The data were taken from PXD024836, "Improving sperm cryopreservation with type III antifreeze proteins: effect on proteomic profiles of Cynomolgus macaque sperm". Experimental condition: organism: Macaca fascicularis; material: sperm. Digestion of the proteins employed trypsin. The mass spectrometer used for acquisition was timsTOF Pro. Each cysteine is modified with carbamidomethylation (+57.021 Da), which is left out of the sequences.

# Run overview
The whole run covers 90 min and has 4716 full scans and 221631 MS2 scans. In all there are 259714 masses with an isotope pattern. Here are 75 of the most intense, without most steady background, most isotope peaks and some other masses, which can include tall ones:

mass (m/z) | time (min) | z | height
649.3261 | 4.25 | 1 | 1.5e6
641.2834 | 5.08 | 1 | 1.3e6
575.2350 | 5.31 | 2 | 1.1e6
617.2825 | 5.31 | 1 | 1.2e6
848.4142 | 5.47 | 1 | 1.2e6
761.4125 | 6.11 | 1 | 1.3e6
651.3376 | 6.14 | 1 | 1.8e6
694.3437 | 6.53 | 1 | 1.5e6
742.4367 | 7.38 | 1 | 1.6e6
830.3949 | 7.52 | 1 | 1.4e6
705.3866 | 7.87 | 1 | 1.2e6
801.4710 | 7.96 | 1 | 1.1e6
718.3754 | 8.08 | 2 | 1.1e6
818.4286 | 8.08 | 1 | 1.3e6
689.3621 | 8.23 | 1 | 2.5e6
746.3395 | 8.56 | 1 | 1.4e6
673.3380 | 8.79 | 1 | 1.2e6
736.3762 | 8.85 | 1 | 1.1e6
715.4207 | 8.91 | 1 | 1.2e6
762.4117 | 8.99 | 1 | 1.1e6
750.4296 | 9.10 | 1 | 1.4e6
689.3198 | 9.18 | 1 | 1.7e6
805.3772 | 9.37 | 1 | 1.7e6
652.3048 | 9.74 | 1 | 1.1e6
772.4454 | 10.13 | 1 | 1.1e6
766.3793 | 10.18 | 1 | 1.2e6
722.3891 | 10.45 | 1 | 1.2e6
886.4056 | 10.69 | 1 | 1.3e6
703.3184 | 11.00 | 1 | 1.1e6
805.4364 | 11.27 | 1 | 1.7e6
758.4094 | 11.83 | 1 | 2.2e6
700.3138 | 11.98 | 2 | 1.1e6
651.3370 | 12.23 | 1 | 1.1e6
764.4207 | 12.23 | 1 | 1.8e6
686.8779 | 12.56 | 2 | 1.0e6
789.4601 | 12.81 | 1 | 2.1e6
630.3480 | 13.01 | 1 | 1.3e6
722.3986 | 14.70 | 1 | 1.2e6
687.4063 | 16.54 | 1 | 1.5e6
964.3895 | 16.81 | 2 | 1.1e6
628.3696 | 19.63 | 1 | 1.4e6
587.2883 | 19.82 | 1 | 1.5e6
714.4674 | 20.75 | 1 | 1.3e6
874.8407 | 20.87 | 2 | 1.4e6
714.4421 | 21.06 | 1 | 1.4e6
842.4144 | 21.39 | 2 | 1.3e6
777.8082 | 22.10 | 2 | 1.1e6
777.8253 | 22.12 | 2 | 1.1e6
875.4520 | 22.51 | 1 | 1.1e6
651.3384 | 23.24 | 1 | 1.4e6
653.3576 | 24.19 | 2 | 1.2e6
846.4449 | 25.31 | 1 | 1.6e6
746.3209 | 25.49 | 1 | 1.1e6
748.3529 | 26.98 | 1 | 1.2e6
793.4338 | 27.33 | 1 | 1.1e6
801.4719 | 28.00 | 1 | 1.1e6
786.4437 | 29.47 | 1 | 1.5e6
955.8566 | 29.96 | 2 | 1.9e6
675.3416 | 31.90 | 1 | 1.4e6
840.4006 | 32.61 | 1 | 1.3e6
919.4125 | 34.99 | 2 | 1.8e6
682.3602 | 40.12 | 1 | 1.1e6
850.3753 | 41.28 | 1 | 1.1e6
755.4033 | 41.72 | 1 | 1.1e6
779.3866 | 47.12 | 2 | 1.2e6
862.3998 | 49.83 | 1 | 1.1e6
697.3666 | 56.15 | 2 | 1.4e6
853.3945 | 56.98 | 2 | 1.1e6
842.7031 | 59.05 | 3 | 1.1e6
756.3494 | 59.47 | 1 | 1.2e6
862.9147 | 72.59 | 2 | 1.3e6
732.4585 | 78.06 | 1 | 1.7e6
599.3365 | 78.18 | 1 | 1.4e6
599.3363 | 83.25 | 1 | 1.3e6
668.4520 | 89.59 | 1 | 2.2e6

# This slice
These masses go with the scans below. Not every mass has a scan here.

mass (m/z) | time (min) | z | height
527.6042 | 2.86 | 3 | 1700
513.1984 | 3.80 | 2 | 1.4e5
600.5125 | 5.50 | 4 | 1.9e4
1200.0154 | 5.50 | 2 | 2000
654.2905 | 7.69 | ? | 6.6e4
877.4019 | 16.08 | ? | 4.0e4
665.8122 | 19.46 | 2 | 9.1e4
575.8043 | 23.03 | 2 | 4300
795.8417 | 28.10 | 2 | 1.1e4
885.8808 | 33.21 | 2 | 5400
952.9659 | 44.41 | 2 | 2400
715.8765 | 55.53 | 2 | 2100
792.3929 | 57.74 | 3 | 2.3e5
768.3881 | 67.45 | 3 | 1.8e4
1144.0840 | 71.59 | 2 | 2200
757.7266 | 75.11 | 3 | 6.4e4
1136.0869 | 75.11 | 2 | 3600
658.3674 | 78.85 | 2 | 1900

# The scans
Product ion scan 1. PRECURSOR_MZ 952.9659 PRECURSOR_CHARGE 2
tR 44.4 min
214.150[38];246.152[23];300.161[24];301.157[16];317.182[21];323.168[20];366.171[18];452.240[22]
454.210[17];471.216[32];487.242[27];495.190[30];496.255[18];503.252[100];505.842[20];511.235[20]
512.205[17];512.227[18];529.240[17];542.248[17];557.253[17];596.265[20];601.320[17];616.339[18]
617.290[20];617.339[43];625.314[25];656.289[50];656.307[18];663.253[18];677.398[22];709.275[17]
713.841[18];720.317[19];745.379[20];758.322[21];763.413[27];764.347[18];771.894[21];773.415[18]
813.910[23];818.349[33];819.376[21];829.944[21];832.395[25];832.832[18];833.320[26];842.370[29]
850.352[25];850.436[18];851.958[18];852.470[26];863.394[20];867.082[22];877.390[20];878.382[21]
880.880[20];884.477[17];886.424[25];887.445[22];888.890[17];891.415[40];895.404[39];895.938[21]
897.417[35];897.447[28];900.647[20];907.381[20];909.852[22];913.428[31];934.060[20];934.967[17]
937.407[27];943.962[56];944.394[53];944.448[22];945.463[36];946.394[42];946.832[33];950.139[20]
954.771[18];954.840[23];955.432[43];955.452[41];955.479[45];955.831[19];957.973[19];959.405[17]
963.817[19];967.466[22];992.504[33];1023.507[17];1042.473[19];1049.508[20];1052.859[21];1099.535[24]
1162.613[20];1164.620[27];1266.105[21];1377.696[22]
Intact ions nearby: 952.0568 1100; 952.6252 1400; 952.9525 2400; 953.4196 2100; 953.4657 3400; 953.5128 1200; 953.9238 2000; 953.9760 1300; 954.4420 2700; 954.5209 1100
Possible identities: {"NPATSGQSGLQTFIGEAAR": 0.99}
Fragment annotation: 246.152 y2 | 503.252 y5 | 616.339 y6 | 763.413 y7 | 992.504 y9 | 1162.613 y11 | 625.314 y12^2 | 1377.696 y13 | 895.938 y18^2 | 471.216 b5 | 656.289 b7 | 913.428 b10 | 300.161 y3-17 | 745.379 y7-18 | 887.445 y18-17^2 | 366.171 b4-18 | 895.404 b10-18 | 943.962 prec-18^2 | 944.448 prec-17^2

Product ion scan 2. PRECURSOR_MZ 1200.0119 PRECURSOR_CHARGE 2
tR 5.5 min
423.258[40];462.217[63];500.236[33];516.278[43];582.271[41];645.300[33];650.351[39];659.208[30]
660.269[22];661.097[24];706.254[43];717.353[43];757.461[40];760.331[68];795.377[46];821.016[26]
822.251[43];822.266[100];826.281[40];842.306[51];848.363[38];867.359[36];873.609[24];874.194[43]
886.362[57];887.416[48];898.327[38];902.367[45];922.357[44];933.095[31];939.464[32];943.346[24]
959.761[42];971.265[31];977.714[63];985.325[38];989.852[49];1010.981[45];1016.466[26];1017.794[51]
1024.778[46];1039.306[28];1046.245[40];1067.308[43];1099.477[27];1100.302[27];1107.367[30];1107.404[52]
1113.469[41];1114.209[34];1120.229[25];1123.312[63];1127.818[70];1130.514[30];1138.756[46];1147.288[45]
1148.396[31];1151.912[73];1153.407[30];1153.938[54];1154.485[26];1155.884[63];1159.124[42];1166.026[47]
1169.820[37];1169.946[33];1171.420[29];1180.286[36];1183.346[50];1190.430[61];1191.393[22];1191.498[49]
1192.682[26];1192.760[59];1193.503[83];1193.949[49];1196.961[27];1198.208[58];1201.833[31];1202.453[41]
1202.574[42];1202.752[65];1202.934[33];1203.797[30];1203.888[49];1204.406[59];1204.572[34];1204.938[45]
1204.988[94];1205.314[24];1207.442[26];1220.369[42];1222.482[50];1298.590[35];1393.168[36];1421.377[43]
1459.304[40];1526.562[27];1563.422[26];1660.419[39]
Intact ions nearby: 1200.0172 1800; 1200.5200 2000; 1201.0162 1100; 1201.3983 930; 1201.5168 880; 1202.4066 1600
Possible identities: none found

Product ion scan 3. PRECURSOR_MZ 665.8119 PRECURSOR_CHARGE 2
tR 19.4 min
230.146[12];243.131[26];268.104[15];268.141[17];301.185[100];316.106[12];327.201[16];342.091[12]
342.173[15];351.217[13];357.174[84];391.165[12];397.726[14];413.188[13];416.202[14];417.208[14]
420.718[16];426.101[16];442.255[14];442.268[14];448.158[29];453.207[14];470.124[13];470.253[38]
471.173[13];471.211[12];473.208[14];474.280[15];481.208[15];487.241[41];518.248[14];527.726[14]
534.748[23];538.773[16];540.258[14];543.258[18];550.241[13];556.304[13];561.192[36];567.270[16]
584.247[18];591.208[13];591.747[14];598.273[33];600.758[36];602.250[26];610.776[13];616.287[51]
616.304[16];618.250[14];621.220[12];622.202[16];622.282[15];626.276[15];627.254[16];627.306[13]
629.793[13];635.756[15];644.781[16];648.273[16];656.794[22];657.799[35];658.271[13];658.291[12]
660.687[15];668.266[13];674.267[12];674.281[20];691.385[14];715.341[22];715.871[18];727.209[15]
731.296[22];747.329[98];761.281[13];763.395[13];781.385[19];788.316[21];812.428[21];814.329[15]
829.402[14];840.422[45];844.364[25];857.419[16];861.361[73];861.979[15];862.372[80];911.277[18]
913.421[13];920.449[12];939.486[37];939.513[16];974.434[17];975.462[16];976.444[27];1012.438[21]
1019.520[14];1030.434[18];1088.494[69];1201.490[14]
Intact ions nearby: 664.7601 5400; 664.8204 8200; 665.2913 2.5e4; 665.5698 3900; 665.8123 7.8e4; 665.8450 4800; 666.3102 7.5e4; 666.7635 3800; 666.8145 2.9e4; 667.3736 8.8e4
Possible identities: {"IENLNMEADPGK": 0.99}
Fragment annotation: 301.185 y3 | 416.202 y4 | 487.241 y5 | 616.287 y6 | 747.329 y7 | 861.361 y8 | 974.434 y9 | 1088.494 y10 | 243.131 b2 | 357.174 b3 | 470.253 b4 | 715.341 b6 | 844.364 b7 | 1030.434 b9 | 598.273 y6-18 | 600.758 y11-17^2 | 567.270 b5-17 | 1012.438 b9-18 | 656.794 prec-18^2 | 342.173 int(NLN)

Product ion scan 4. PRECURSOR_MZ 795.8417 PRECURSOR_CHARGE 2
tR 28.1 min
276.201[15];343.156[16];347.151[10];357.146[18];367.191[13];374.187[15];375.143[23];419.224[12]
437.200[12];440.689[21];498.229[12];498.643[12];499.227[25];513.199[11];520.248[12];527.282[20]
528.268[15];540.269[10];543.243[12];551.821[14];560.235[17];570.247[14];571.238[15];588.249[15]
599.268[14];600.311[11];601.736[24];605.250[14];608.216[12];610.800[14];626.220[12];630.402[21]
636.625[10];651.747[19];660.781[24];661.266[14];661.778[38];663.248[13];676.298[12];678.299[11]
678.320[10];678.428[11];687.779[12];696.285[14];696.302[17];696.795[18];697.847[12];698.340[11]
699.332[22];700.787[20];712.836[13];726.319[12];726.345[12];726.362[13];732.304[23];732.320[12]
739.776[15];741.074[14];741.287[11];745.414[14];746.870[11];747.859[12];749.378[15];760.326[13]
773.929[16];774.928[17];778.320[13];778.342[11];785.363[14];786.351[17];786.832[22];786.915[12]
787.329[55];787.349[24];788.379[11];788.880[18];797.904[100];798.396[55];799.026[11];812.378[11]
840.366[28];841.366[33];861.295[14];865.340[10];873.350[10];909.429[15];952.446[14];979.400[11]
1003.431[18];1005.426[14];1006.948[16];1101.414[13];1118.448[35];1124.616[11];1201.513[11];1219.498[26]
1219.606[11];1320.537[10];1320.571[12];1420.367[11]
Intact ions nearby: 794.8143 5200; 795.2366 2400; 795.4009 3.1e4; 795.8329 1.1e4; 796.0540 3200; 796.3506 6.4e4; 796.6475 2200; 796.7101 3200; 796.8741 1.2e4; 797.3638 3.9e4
Possible identities: {"GAAATTDYNNNHEGR": 0.99}
Fragment annotation: 498.229 y4 | 726.319 y6 | 840.366 y7 | 1003.431 y8 | 1118.448 y9 | 1219.498 y10 | 1320.571 y11 | 660.781 y11^2 | 696.302 y12^2 | 588.249 b7 | 979.400 b10 | 1101.414 y9-17 | 1201.513 y10-18 | 601.736 y10-17^2 | 687.779 y12-17^2 | 570.247 b7-18 | 786.832 prec-18^2 | 787.329 prec-17^2

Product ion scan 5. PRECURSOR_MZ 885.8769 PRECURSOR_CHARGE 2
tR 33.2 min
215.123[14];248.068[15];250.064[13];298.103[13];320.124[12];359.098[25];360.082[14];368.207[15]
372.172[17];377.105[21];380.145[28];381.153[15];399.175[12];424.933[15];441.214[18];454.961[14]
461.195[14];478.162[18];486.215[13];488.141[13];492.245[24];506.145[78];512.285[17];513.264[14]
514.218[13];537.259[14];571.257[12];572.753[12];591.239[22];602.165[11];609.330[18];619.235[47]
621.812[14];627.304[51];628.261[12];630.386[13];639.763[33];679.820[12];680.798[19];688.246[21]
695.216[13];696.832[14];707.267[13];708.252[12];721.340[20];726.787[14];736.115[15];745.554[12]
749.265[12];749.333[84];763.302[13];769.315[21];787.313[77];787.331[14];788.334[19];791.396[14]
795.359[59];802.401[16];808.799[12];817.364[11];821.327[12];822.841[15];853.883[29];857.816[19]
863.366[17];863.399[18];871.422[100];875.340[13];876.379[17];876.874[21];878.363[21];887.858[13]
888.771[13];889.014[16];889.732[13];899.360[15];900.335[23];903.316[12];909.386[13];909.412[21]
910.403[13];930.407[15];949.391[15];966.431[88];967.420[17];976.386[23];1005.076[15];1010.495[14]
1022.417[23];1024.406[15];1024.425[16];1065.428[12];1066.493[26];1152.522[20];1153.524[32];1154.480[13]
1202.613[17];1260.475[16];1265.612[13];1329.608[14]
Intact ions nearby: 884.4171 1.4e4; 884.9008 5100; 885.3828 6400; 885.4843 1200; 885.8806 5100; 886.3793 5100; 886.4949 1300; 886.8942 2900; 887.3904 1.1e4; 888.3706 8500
Possible identities: {"CSEELSVGNPEGAFM[+15.9949]K": 0.99}
Fragment annotation: 441.214 y3 | 795.359 y7 | 909.412 y8 | 966.431 y9 | 1152.522 y11 | 1265.612 y12 | 248.068 b2 | 377.105 b3 | 506.145 b4 | 619.235 b5 | 976.386 b9 | 949.391 y9-17 | 359.098 b3-18 | 488.141 b4-18 | 688.246 b6-18 | 787.331 b7-18 | 591.239 a5 | 853.883 prec-64^2 | 876.874 prec-18^2

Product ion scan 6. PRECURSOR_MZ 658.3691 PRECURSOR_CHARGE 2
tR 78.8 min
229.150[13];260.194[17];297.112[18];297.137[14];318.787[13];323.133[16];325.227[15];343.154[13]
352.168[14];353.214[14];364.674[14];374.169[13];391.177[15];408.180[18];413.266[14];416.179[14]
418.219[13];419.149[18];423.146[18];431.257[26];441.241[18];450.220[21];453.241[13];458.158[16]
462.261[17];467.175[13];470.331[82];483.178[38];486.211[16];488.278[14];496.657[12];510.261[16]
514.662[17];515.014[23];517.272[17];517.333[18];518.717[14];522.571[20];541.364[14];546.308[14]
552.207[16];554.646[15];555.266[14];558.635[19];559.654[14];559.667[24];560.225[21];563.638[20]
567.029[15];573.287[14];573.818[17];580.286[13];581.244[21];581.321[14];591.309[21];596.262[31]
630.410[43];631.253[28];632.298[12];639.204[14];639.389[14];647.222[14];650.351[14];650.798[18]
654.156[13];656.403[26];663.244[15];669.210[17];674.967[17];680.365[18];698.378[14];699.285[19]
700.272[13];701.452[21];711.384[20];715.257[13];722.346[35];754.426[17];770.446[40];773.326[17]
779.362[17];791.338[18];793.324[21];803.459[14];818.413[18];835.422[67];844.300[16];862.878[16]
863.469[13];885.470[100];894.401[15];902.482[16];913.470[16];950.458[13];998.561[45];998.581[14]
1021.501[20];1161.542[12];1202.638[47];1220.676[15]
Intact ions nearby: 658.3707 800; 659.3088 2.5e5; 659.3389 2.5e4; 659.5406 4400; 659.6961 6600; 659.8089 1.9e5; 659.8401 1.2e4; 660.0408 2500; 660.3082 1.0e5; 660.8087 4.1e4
Possible identities: {"IGFLDNWPLLK": 0.99}
Fragment annotation: 260.194 y2 | 470.331 y4 | 656.403 y5 | 770.446 y6 | 885.470 y7 | 998.561 y8 | 1202.638 y10 | 431.257 b4 | 639.389 y5-17

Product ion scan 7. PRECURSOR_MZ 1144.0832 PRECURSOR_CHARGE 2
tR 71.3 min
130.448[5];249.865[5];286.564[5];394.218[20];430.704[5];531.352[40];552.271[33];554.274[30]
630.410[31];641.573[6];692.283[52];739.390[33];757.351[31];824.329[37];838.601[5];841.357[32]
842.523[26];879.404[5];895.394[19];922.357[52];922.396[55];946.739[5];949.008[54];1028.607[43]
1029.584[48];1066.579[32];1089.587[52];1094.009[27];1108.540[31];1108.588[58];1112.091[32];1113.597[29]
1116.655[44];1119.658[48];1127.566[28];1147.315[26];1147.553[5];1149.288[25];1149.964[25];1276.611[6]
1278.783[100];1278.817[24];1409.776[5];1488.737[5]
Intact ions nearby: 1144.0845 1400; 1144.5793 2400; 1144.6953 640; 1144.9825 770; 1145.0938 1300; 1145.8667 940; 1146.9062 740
Possible identities: {"M[+15.9949]MITSQDVLHSWTIPTLGLK": 0.30, "MM[+15.9949]ITSQDVLHSWTIPTLGLK": 0.05}
Fragment annotation under the best match: 531.352 y5 | 842.523 y8 | 1028.607 y9 | 922.396 b8 | 1108.540 b10-64 | 1112.091 prec-64^2

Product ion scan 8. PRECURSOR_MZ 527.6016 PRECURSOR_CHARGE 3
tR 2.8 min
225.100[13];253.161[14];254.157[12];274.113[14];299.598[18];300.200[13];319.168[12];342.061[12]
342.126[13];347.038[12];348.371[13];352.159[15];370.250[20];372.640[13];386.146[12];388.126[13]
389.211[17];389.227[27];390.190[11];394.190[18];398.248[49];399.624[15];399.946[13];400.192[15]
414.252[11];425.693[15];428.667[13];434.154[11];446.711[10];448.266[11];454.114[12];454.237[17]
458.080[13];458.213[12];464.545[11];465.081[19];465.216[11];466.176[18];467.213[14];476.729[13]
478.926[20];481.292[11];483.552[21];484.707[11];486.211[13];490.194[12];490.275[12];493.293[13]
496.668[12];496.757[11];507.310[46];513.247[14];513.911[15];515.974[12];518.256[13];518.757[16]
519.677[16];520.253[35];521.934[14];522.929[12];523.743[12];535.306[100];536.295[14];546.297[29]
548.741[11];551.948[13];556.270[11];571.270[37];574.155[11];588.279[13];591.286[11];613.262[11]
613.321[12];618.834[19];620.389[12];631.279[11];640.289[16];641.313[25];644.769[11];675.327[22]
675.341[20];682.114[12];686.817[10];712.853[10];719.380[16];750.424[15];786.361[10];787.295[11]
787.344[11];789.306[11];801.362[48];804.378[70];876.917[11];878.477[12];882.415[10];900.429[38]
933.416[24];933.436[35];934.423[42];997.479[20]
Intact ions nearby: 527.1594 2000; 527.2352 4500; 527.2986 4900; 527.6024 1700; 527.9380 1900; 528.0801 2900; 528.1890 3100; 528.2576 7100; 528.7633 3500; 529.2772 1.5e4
Possible identities: {"RLQHLEEENKER": 0.99}
Fragment annotation: 546.297 y4 | 675.341 y5 | 804.378 y6 | 933.436 y7 | 467.213 y7^2 | 712.853 y11^2 | 398.248 b3 | 535.306 b4 | 389.227 b6^2 | 518.256 b8^2 | 414.252 y3-18 | 786.361 y6-18 | 787.344 y6-17 | 458.213 y7-18^2 | 253.161 b2-17 | 370.250 a3 | 507.310 a4 | 521.934 prec-17^3 | 518.757 b8^2 M+1

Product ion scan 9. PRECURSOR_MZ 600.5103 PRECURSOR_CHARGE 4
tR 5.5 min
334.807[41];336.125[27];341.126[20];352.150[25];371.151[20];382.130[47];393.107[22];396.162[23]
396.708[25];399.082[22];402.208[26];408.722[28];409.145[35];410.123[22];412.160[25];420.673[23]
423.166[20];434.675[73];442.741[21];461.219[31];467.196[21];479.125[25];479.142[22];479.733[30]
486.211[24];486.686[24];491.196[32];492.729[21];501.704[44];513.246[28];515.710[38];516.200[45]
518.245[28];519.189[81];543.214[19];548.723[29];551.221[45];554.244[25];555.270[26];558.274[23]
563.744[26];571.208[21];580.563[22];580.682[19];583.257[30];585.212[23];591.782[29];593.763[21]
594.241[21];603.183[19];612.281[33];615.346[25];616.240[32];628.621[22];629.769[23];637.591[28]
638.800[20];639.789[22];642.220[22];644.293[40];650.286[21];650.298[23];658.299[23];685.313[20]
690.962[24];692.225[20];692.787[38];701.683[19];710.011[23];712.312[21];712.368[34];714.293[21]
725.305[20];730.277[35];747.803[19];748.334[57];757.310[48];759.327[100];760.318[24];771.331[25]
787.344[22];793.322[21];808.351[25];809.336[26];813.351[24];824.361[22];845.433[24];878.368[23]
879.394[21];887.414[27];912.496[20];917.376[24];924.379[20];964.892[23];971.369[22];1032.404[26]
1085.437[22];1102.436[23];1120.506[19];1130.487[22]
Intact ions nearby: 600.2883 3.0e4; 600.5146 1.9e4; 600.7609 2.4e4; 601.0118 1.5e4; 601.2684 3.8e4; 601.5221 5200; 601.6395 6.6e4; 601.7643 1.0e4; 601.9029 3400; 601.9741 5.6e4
Possible identities: {"HEDHPHNYAPANEKN[+0.9840]GNYYK": 0.85}
Fragment annotation: 644.293 y5 | 759.327 y6 | 887.414 y7 | 1130.487 y9 | 685.313 y12^2 | 382.130 b3 | 519.189 b4 | 616.240 b5 | 515.710 b8^2 | 551.221 b9^2 | 878.368 b15^2 | 747.803 b13-18^2 | 491.196 a4

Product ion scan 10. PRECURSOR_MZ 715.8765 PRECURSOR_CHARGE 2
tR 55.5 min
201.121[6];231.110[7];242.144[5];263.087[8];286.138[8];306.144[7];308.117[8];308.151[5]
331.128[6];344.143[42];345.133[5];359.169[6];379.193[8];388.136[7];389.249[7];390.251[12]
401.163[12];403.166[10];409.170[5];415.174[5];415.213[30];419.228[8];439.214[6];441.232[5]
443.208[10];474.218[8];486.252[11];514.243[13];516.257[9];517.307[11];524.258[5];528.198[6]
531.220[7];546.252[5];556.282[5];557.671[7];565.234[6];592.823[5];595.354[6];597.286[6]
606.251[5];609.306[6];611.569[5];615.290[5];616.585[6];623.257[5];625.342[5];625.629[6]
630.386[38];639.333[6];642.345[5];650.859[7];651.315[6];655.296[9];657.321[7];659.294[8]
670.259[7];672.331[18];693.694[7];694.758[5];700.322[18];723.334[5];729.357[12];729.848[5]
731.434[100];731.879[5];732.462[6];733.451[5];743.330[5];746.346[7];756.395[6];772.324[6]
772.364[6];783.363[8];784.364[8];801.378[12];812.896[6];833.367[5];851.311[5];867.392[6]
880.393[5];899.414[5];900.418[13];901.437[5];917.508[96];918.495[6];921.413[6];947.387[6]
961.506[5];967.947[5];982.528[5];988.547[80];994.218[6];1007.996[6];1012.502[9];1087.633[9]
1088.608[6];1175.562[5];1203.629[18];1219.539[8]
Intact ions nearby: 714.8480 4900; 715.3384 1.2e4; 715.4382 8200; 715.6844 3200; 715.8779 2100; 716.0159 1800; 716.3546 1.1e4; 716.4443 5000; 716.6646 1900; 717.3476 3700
Possible identities: {"IDDVAWTIQLTR": 0.99}
Fragment annotation: 389.249 y3 | 517.307 y4 | 630.386 y5 | 731.434 y6 | 917.508 y7 | 988.547 y8 | 1087.633 y9 | 344.143 b3 | 443.208 b4 | 514.243 b5 | 700.322 b6 | 801.378 b7 | 592.823 y10-18^2 | 783.363 b7-18 | 201.121 a2 | 415.213 a4 | 486.252 a5 | 672.331 a6 | 286.138 int(DVA) | 359.169 int(AWT) | 401.163 int(DDVA)

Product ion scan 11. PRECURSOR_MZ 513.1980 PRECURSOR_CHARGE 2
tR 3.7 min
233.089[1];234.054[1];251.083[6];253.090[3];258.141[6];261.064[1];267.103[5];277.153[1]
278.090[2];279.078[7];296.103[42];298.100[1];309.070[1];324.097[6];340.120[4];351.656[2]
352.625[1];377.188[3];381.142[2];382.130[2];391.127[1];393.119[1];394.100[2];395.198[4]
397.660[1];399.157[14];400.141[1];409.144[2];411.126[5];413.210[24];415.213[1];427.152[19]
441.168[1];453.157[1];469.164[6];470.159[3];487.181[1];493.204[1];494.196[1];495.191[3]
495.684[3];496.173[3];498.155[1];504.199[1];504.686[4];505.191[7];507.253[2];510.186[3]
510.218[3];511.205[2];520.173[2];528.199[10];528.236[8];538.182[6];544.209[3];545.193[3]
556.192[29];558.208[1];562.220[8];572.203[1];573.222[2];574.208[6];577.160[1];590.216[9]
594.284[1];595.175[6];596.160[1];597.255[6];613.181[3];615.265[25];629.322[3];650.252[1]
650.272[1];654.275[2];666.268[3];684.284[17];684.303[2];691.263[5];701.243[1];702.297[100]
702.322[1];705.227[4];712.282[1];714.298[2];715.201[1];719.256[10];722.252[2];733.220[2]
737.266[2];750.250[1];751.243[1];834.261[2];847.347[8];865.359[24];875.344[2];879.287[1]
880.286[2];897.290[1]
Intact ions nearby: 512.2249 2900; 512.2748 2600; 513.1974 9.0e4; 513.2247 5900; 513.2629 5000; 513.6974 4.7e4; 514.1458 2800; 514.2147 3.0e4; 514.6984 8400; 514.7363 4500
Possible identities: {"CYSSDHEK": 0.99}
Fragment annotation: 413.210 y3 | 528.236 y4 | 615.265 y5 | 702.297 y6 | 351.656 y6^2 | 865.359 y7 | 324.097 b2 | 411.126 b3 | 498.155 b4 | 613.181 b5 | 750.250 b6 | 879.287 b7 | 258.141 y2-18 | 395.198 y3-18 | 510.218 y4-18 | 511.205 y4-17 | 597.255 y5-18 | 684.284 y6-18 | 847.347 y7-18 | 393.119 b3-18 | 595.175 b5-18 | 296.103 a2 | 722.252 a6 | 504.199 prec-18^2 | 504.686 prec-17^2 | 253.090 int(DH) | 267.103 int(HE) | 340.120 int(SDH) | 382.130 int(DHE) | 427.152 int(SSDH) | 453.157 int(YSSD) | 469.164 int(SDHE)

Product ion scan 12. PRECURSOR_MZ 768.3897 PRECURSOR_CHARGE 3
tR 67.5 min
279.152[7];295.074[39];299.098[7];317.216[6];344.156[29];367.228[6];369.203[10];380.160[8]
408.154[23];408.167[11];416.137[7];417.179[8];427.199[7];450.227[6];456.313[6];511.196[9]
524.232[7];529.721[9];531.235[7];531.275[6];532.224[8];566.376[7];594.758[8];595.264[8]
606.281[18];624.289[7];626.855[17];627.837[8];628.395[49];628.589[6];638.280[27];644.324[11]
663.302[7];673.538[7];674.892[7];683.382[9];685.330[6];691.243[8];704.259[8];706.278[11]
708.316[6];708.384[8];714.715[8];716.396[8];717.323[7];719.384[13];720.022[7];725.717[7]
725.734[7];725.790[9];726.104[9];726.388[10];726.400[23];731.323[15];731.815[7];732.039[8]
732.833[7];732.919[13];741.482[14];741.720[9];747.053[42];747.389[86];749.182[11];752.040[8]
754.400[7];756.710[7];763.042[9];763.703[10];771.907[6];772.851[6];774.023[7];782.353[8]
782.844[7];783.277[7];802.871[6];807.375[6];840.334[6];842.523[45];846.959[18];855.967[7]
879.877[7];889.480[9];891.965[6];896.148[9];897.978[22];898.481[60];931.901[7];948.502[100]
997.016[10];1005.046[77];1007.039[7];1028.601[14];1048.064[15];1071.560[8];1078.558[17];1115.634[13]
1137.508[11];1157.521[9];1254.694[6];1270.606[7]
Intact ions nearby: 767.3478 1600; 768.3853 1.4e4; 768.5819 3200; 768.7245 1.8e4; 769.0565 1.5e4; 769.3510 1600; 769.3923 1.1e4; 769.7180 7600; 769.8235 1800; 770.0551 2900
Possible identities: {"M[+15.9949]M[+15.9949]ITSQDVLHSWTIPTLGLK": 0.99}
Fragment annotation: 317.216 y3 | 628.395 y6 | 741.482 y7 | 842.523 y8 | 1028.601 y9 | 1115.634 y10 | 626.855 y11^2 | 683.382 y12^2 | 732.919 y13^2 | 897.978 y16^2 | 948.502 y17^2 | 1005.046 y18^2 | 1078.558 y19^2 | 295.074 b2 | 408.154 b3 | 594.758 b10^2 | 638.280 b11^2 | 731.323 b12^2 | 889.480 y16-17^2 | 706.278 b6-18 | 772.851 b13-18^2 | 380.160 a3 | 747.053 prec-64^3 | 595.264 b10^2 M+1 | 747.389 prec-64^3 M+1

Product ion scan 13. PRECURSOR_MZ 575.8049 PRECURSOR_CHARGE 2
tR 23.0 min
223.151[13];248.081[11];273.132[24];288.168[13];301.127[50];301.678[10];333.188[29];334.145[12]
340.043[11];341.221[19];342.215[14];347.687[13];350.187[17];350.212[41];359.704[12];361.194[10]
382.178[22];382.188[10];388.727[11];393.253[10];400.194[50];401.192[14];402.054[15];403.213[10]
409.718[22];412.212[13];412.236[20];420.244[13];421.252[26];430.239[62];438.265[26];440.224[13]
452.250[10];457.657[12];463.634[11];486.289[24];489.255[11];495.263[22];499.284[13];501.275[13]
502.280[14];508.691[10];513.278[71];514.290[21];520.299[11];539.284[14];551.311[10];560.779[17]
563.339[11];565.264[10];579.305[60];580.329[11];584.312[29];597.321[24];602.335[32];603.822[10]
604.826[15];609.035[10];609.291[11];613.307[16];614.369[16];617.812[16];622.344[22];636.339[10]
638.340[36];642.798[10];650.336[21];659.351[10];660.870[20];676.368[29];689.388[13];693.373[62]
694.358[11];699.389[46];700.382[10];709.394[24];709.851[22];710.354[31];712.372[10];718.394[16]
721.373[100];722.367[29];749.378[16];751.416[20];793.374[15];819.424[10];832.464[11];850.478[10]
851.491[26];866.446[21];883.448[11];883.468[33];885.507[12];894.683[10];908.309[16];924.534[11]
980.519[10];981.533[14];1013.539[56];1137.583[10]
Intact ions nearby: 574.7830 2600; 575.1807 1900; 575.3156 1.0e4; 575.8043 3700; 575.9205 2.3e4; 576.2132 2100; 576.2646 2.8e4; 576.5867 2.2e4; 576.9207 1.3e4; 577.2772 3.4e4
Possible identities: {"HYVIHAPWK": 0.99}
Fragment annotation: 333.188 y2 | 430.239 y3 | 501.275 y4 | 638.340 y5 | 751.416 y6 | 850.478 y7 | 1013.539 y8 | 301.127 b2 | 400.194 b3 | 513.278 b4 | 650.336 b5 | 721.373 b6 | 361.194 b6^2 | 409.718 b7^2 | 382.188 b3-18 | 495.263 b4-18 | 273.132 a2 | 622.344 a5 | 693.373 a6 | 421.252 int(VIHA)

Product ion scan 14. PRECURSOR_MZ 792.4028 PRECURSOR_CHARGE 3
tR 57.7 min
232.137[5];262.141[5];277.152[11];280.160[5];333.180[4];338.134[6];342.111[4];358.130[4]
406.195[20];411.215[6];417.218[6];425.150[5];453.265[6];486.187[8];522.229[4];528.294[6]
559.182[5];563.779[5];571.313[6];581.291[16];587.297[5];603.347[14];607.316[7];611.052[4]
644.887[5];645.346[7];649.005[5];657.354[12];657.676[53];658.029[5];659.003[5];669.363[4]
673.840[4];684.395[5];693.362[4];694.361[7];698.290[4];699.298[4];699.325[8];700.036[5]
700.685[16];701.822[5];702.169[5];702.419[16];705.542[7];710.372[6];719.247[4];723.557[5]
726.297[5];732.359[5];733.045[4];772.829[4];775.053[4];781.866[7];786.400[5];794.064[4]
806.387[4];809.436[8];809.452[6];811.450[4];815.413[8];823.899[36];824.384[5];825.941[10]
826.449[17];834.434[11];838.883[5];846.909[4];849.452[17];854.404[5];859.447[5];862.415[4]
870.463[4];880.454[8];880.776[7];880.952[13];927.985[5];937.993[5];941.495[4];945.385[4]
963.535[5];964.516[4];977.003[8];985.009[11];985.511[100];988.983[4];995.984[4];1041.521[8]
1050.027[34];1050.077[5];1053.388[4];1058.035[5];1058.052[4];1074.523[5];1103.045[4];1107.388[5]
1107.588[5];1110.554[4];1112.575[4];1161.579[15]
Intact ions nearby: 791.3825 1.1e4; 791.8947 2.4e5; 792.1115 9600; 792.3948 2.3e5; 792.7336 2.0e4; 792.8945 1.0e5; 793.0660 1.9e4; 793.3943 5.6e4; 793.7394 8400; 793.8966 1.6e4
Possible identities: {"YLEPILNNEKPETNLFDVAR": 0.90}
Fragment annotation: 607.316 y5 | 834.434 y7 | 1161.579 y10 | 581.291 y10^2 | 645.346 y11^2 | 823.899 y14^2 | 880.454 y15^2 | 985.511 y17^2 | 1050.027 y18^2 | 277.152 b2 | 406.195 b3 | 927.985 y16-18^2 | 977.003 y17-17^2 | 1041.521 y18-17^2 | 786.400 prec-18^3 | 358.130 int(NNE) | 453.265 int(LEPI) | 880.952 y15^2 M+1

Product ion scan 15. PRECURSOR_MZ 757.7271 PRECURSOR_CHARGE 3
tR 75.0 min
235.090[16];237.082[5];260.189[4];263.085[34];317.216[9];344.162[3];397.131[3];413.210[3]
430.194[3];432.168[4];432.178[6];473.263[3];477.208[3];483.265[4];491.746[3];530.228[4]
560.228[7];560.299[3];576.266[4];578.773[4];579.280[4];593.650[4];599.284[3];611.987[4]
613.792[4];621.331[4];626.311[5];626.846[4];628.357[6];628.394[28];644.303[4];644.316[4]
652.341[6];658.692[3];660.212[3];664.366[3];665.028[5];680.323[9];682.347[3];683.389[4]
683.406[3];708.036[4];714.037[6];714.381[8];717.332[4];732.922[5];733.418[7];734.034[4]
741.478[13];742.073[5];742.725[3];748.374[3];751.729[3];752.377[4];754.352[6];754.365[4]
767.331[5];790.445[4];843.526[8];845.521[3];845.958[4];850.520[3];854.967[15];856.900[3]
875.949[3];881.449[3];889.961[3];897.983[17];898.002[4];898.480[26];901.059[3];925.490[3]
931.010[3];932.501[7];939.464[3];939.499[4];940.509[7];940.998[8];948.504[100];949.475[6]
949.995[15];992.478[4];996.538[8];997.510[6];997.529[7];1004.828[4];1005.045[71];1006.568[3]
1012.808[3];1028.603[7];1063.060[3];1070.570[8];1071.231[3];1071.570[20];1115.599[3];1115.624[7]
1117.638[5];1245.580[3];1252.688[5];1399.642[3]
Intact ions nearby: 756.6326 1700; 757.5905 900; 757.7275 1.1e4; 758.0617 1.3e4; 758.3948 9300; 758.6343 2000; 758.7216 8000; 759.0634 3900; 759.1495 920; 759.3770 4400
Relative to scan 12, this peptide measures about 31.99 Da lighter. Shared peaks include that scan's y9, y10, y11^2, y12^2, y13^2, y16^2, y17^2 and y18^2. Shifted by that mass, divided by the ion's charge: scan 12's b2 to 263.085, b10^2 to 578.773.
Possible identities: {"MMITSQDVLHSWTIPTLGLK": 0.99}
Fragment annotation: 260.189 y2 | 317.216 y3 | 628.394 y6 | 741.478 y7 | 1028.603 y9 | 1115.624 y10 | 1252.688 y11 | 626.846 y11^2 | 683.389 y12^2 | 732.922 y13^2 | 790.445 y14^2 | 897.983 y16^2 | 948.504 y17^2 | 1005.045 y18^2 | 1070.570 y19^2 | 263.085 b2 | 477.208 b4 | 578.773 b10^2 | 845.958 y15-17^2 | 939.499 y17-18^2 | 996.538 y18-17^2 | 235.090 a2 | 751.729 prec-18^3 | 432.168 int(TSQD) | 579.280 b10^2 M+1 | 733.418 y13^2 M+1 | 898.480 y16^2 M+1

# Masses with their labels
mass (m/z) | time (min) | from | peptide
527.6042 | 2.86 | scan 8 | RLQHLEEENKER
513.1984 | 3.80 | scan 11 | CYSSDHEK
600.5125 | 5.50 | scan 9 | HEDHPHNYAPANEKN[+0.9840]GNYYK
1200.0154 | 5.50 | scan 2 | no label
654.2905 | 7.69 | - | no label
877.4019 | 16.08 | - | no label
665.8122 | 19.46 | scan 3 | IENLNMEADPGK
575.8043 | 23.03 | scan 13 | HYVIHAPWK
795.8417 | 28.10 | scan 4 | GAAATTDYNNNHEGR
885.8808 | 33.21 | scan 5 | CSEELSVGNPEGAFM[+15.9949]K
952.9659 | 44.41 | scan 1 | NPATSGQSGLQTFIGEAAR
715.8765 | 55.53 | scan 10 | IDDVAWTIQLTR
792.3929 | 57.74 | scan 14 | YLEPILNNEKPETNLFDVAR
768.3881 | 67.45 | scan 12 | M[+15.9949]M[+15.9949]ITSQDVLHSWTIPTLGLK
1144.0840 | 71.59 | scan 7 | M[+15.9949]MITSQDVLHSWTIPTLGLK (only a guess)
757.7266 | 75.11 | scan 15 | MMITSQDVLHSWTIPTLGLK
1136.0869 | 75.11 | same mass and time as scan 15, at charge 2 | MMITSQDVLHSWTIPTLGLK
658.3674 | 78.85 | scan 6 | IGFLDNWPLLK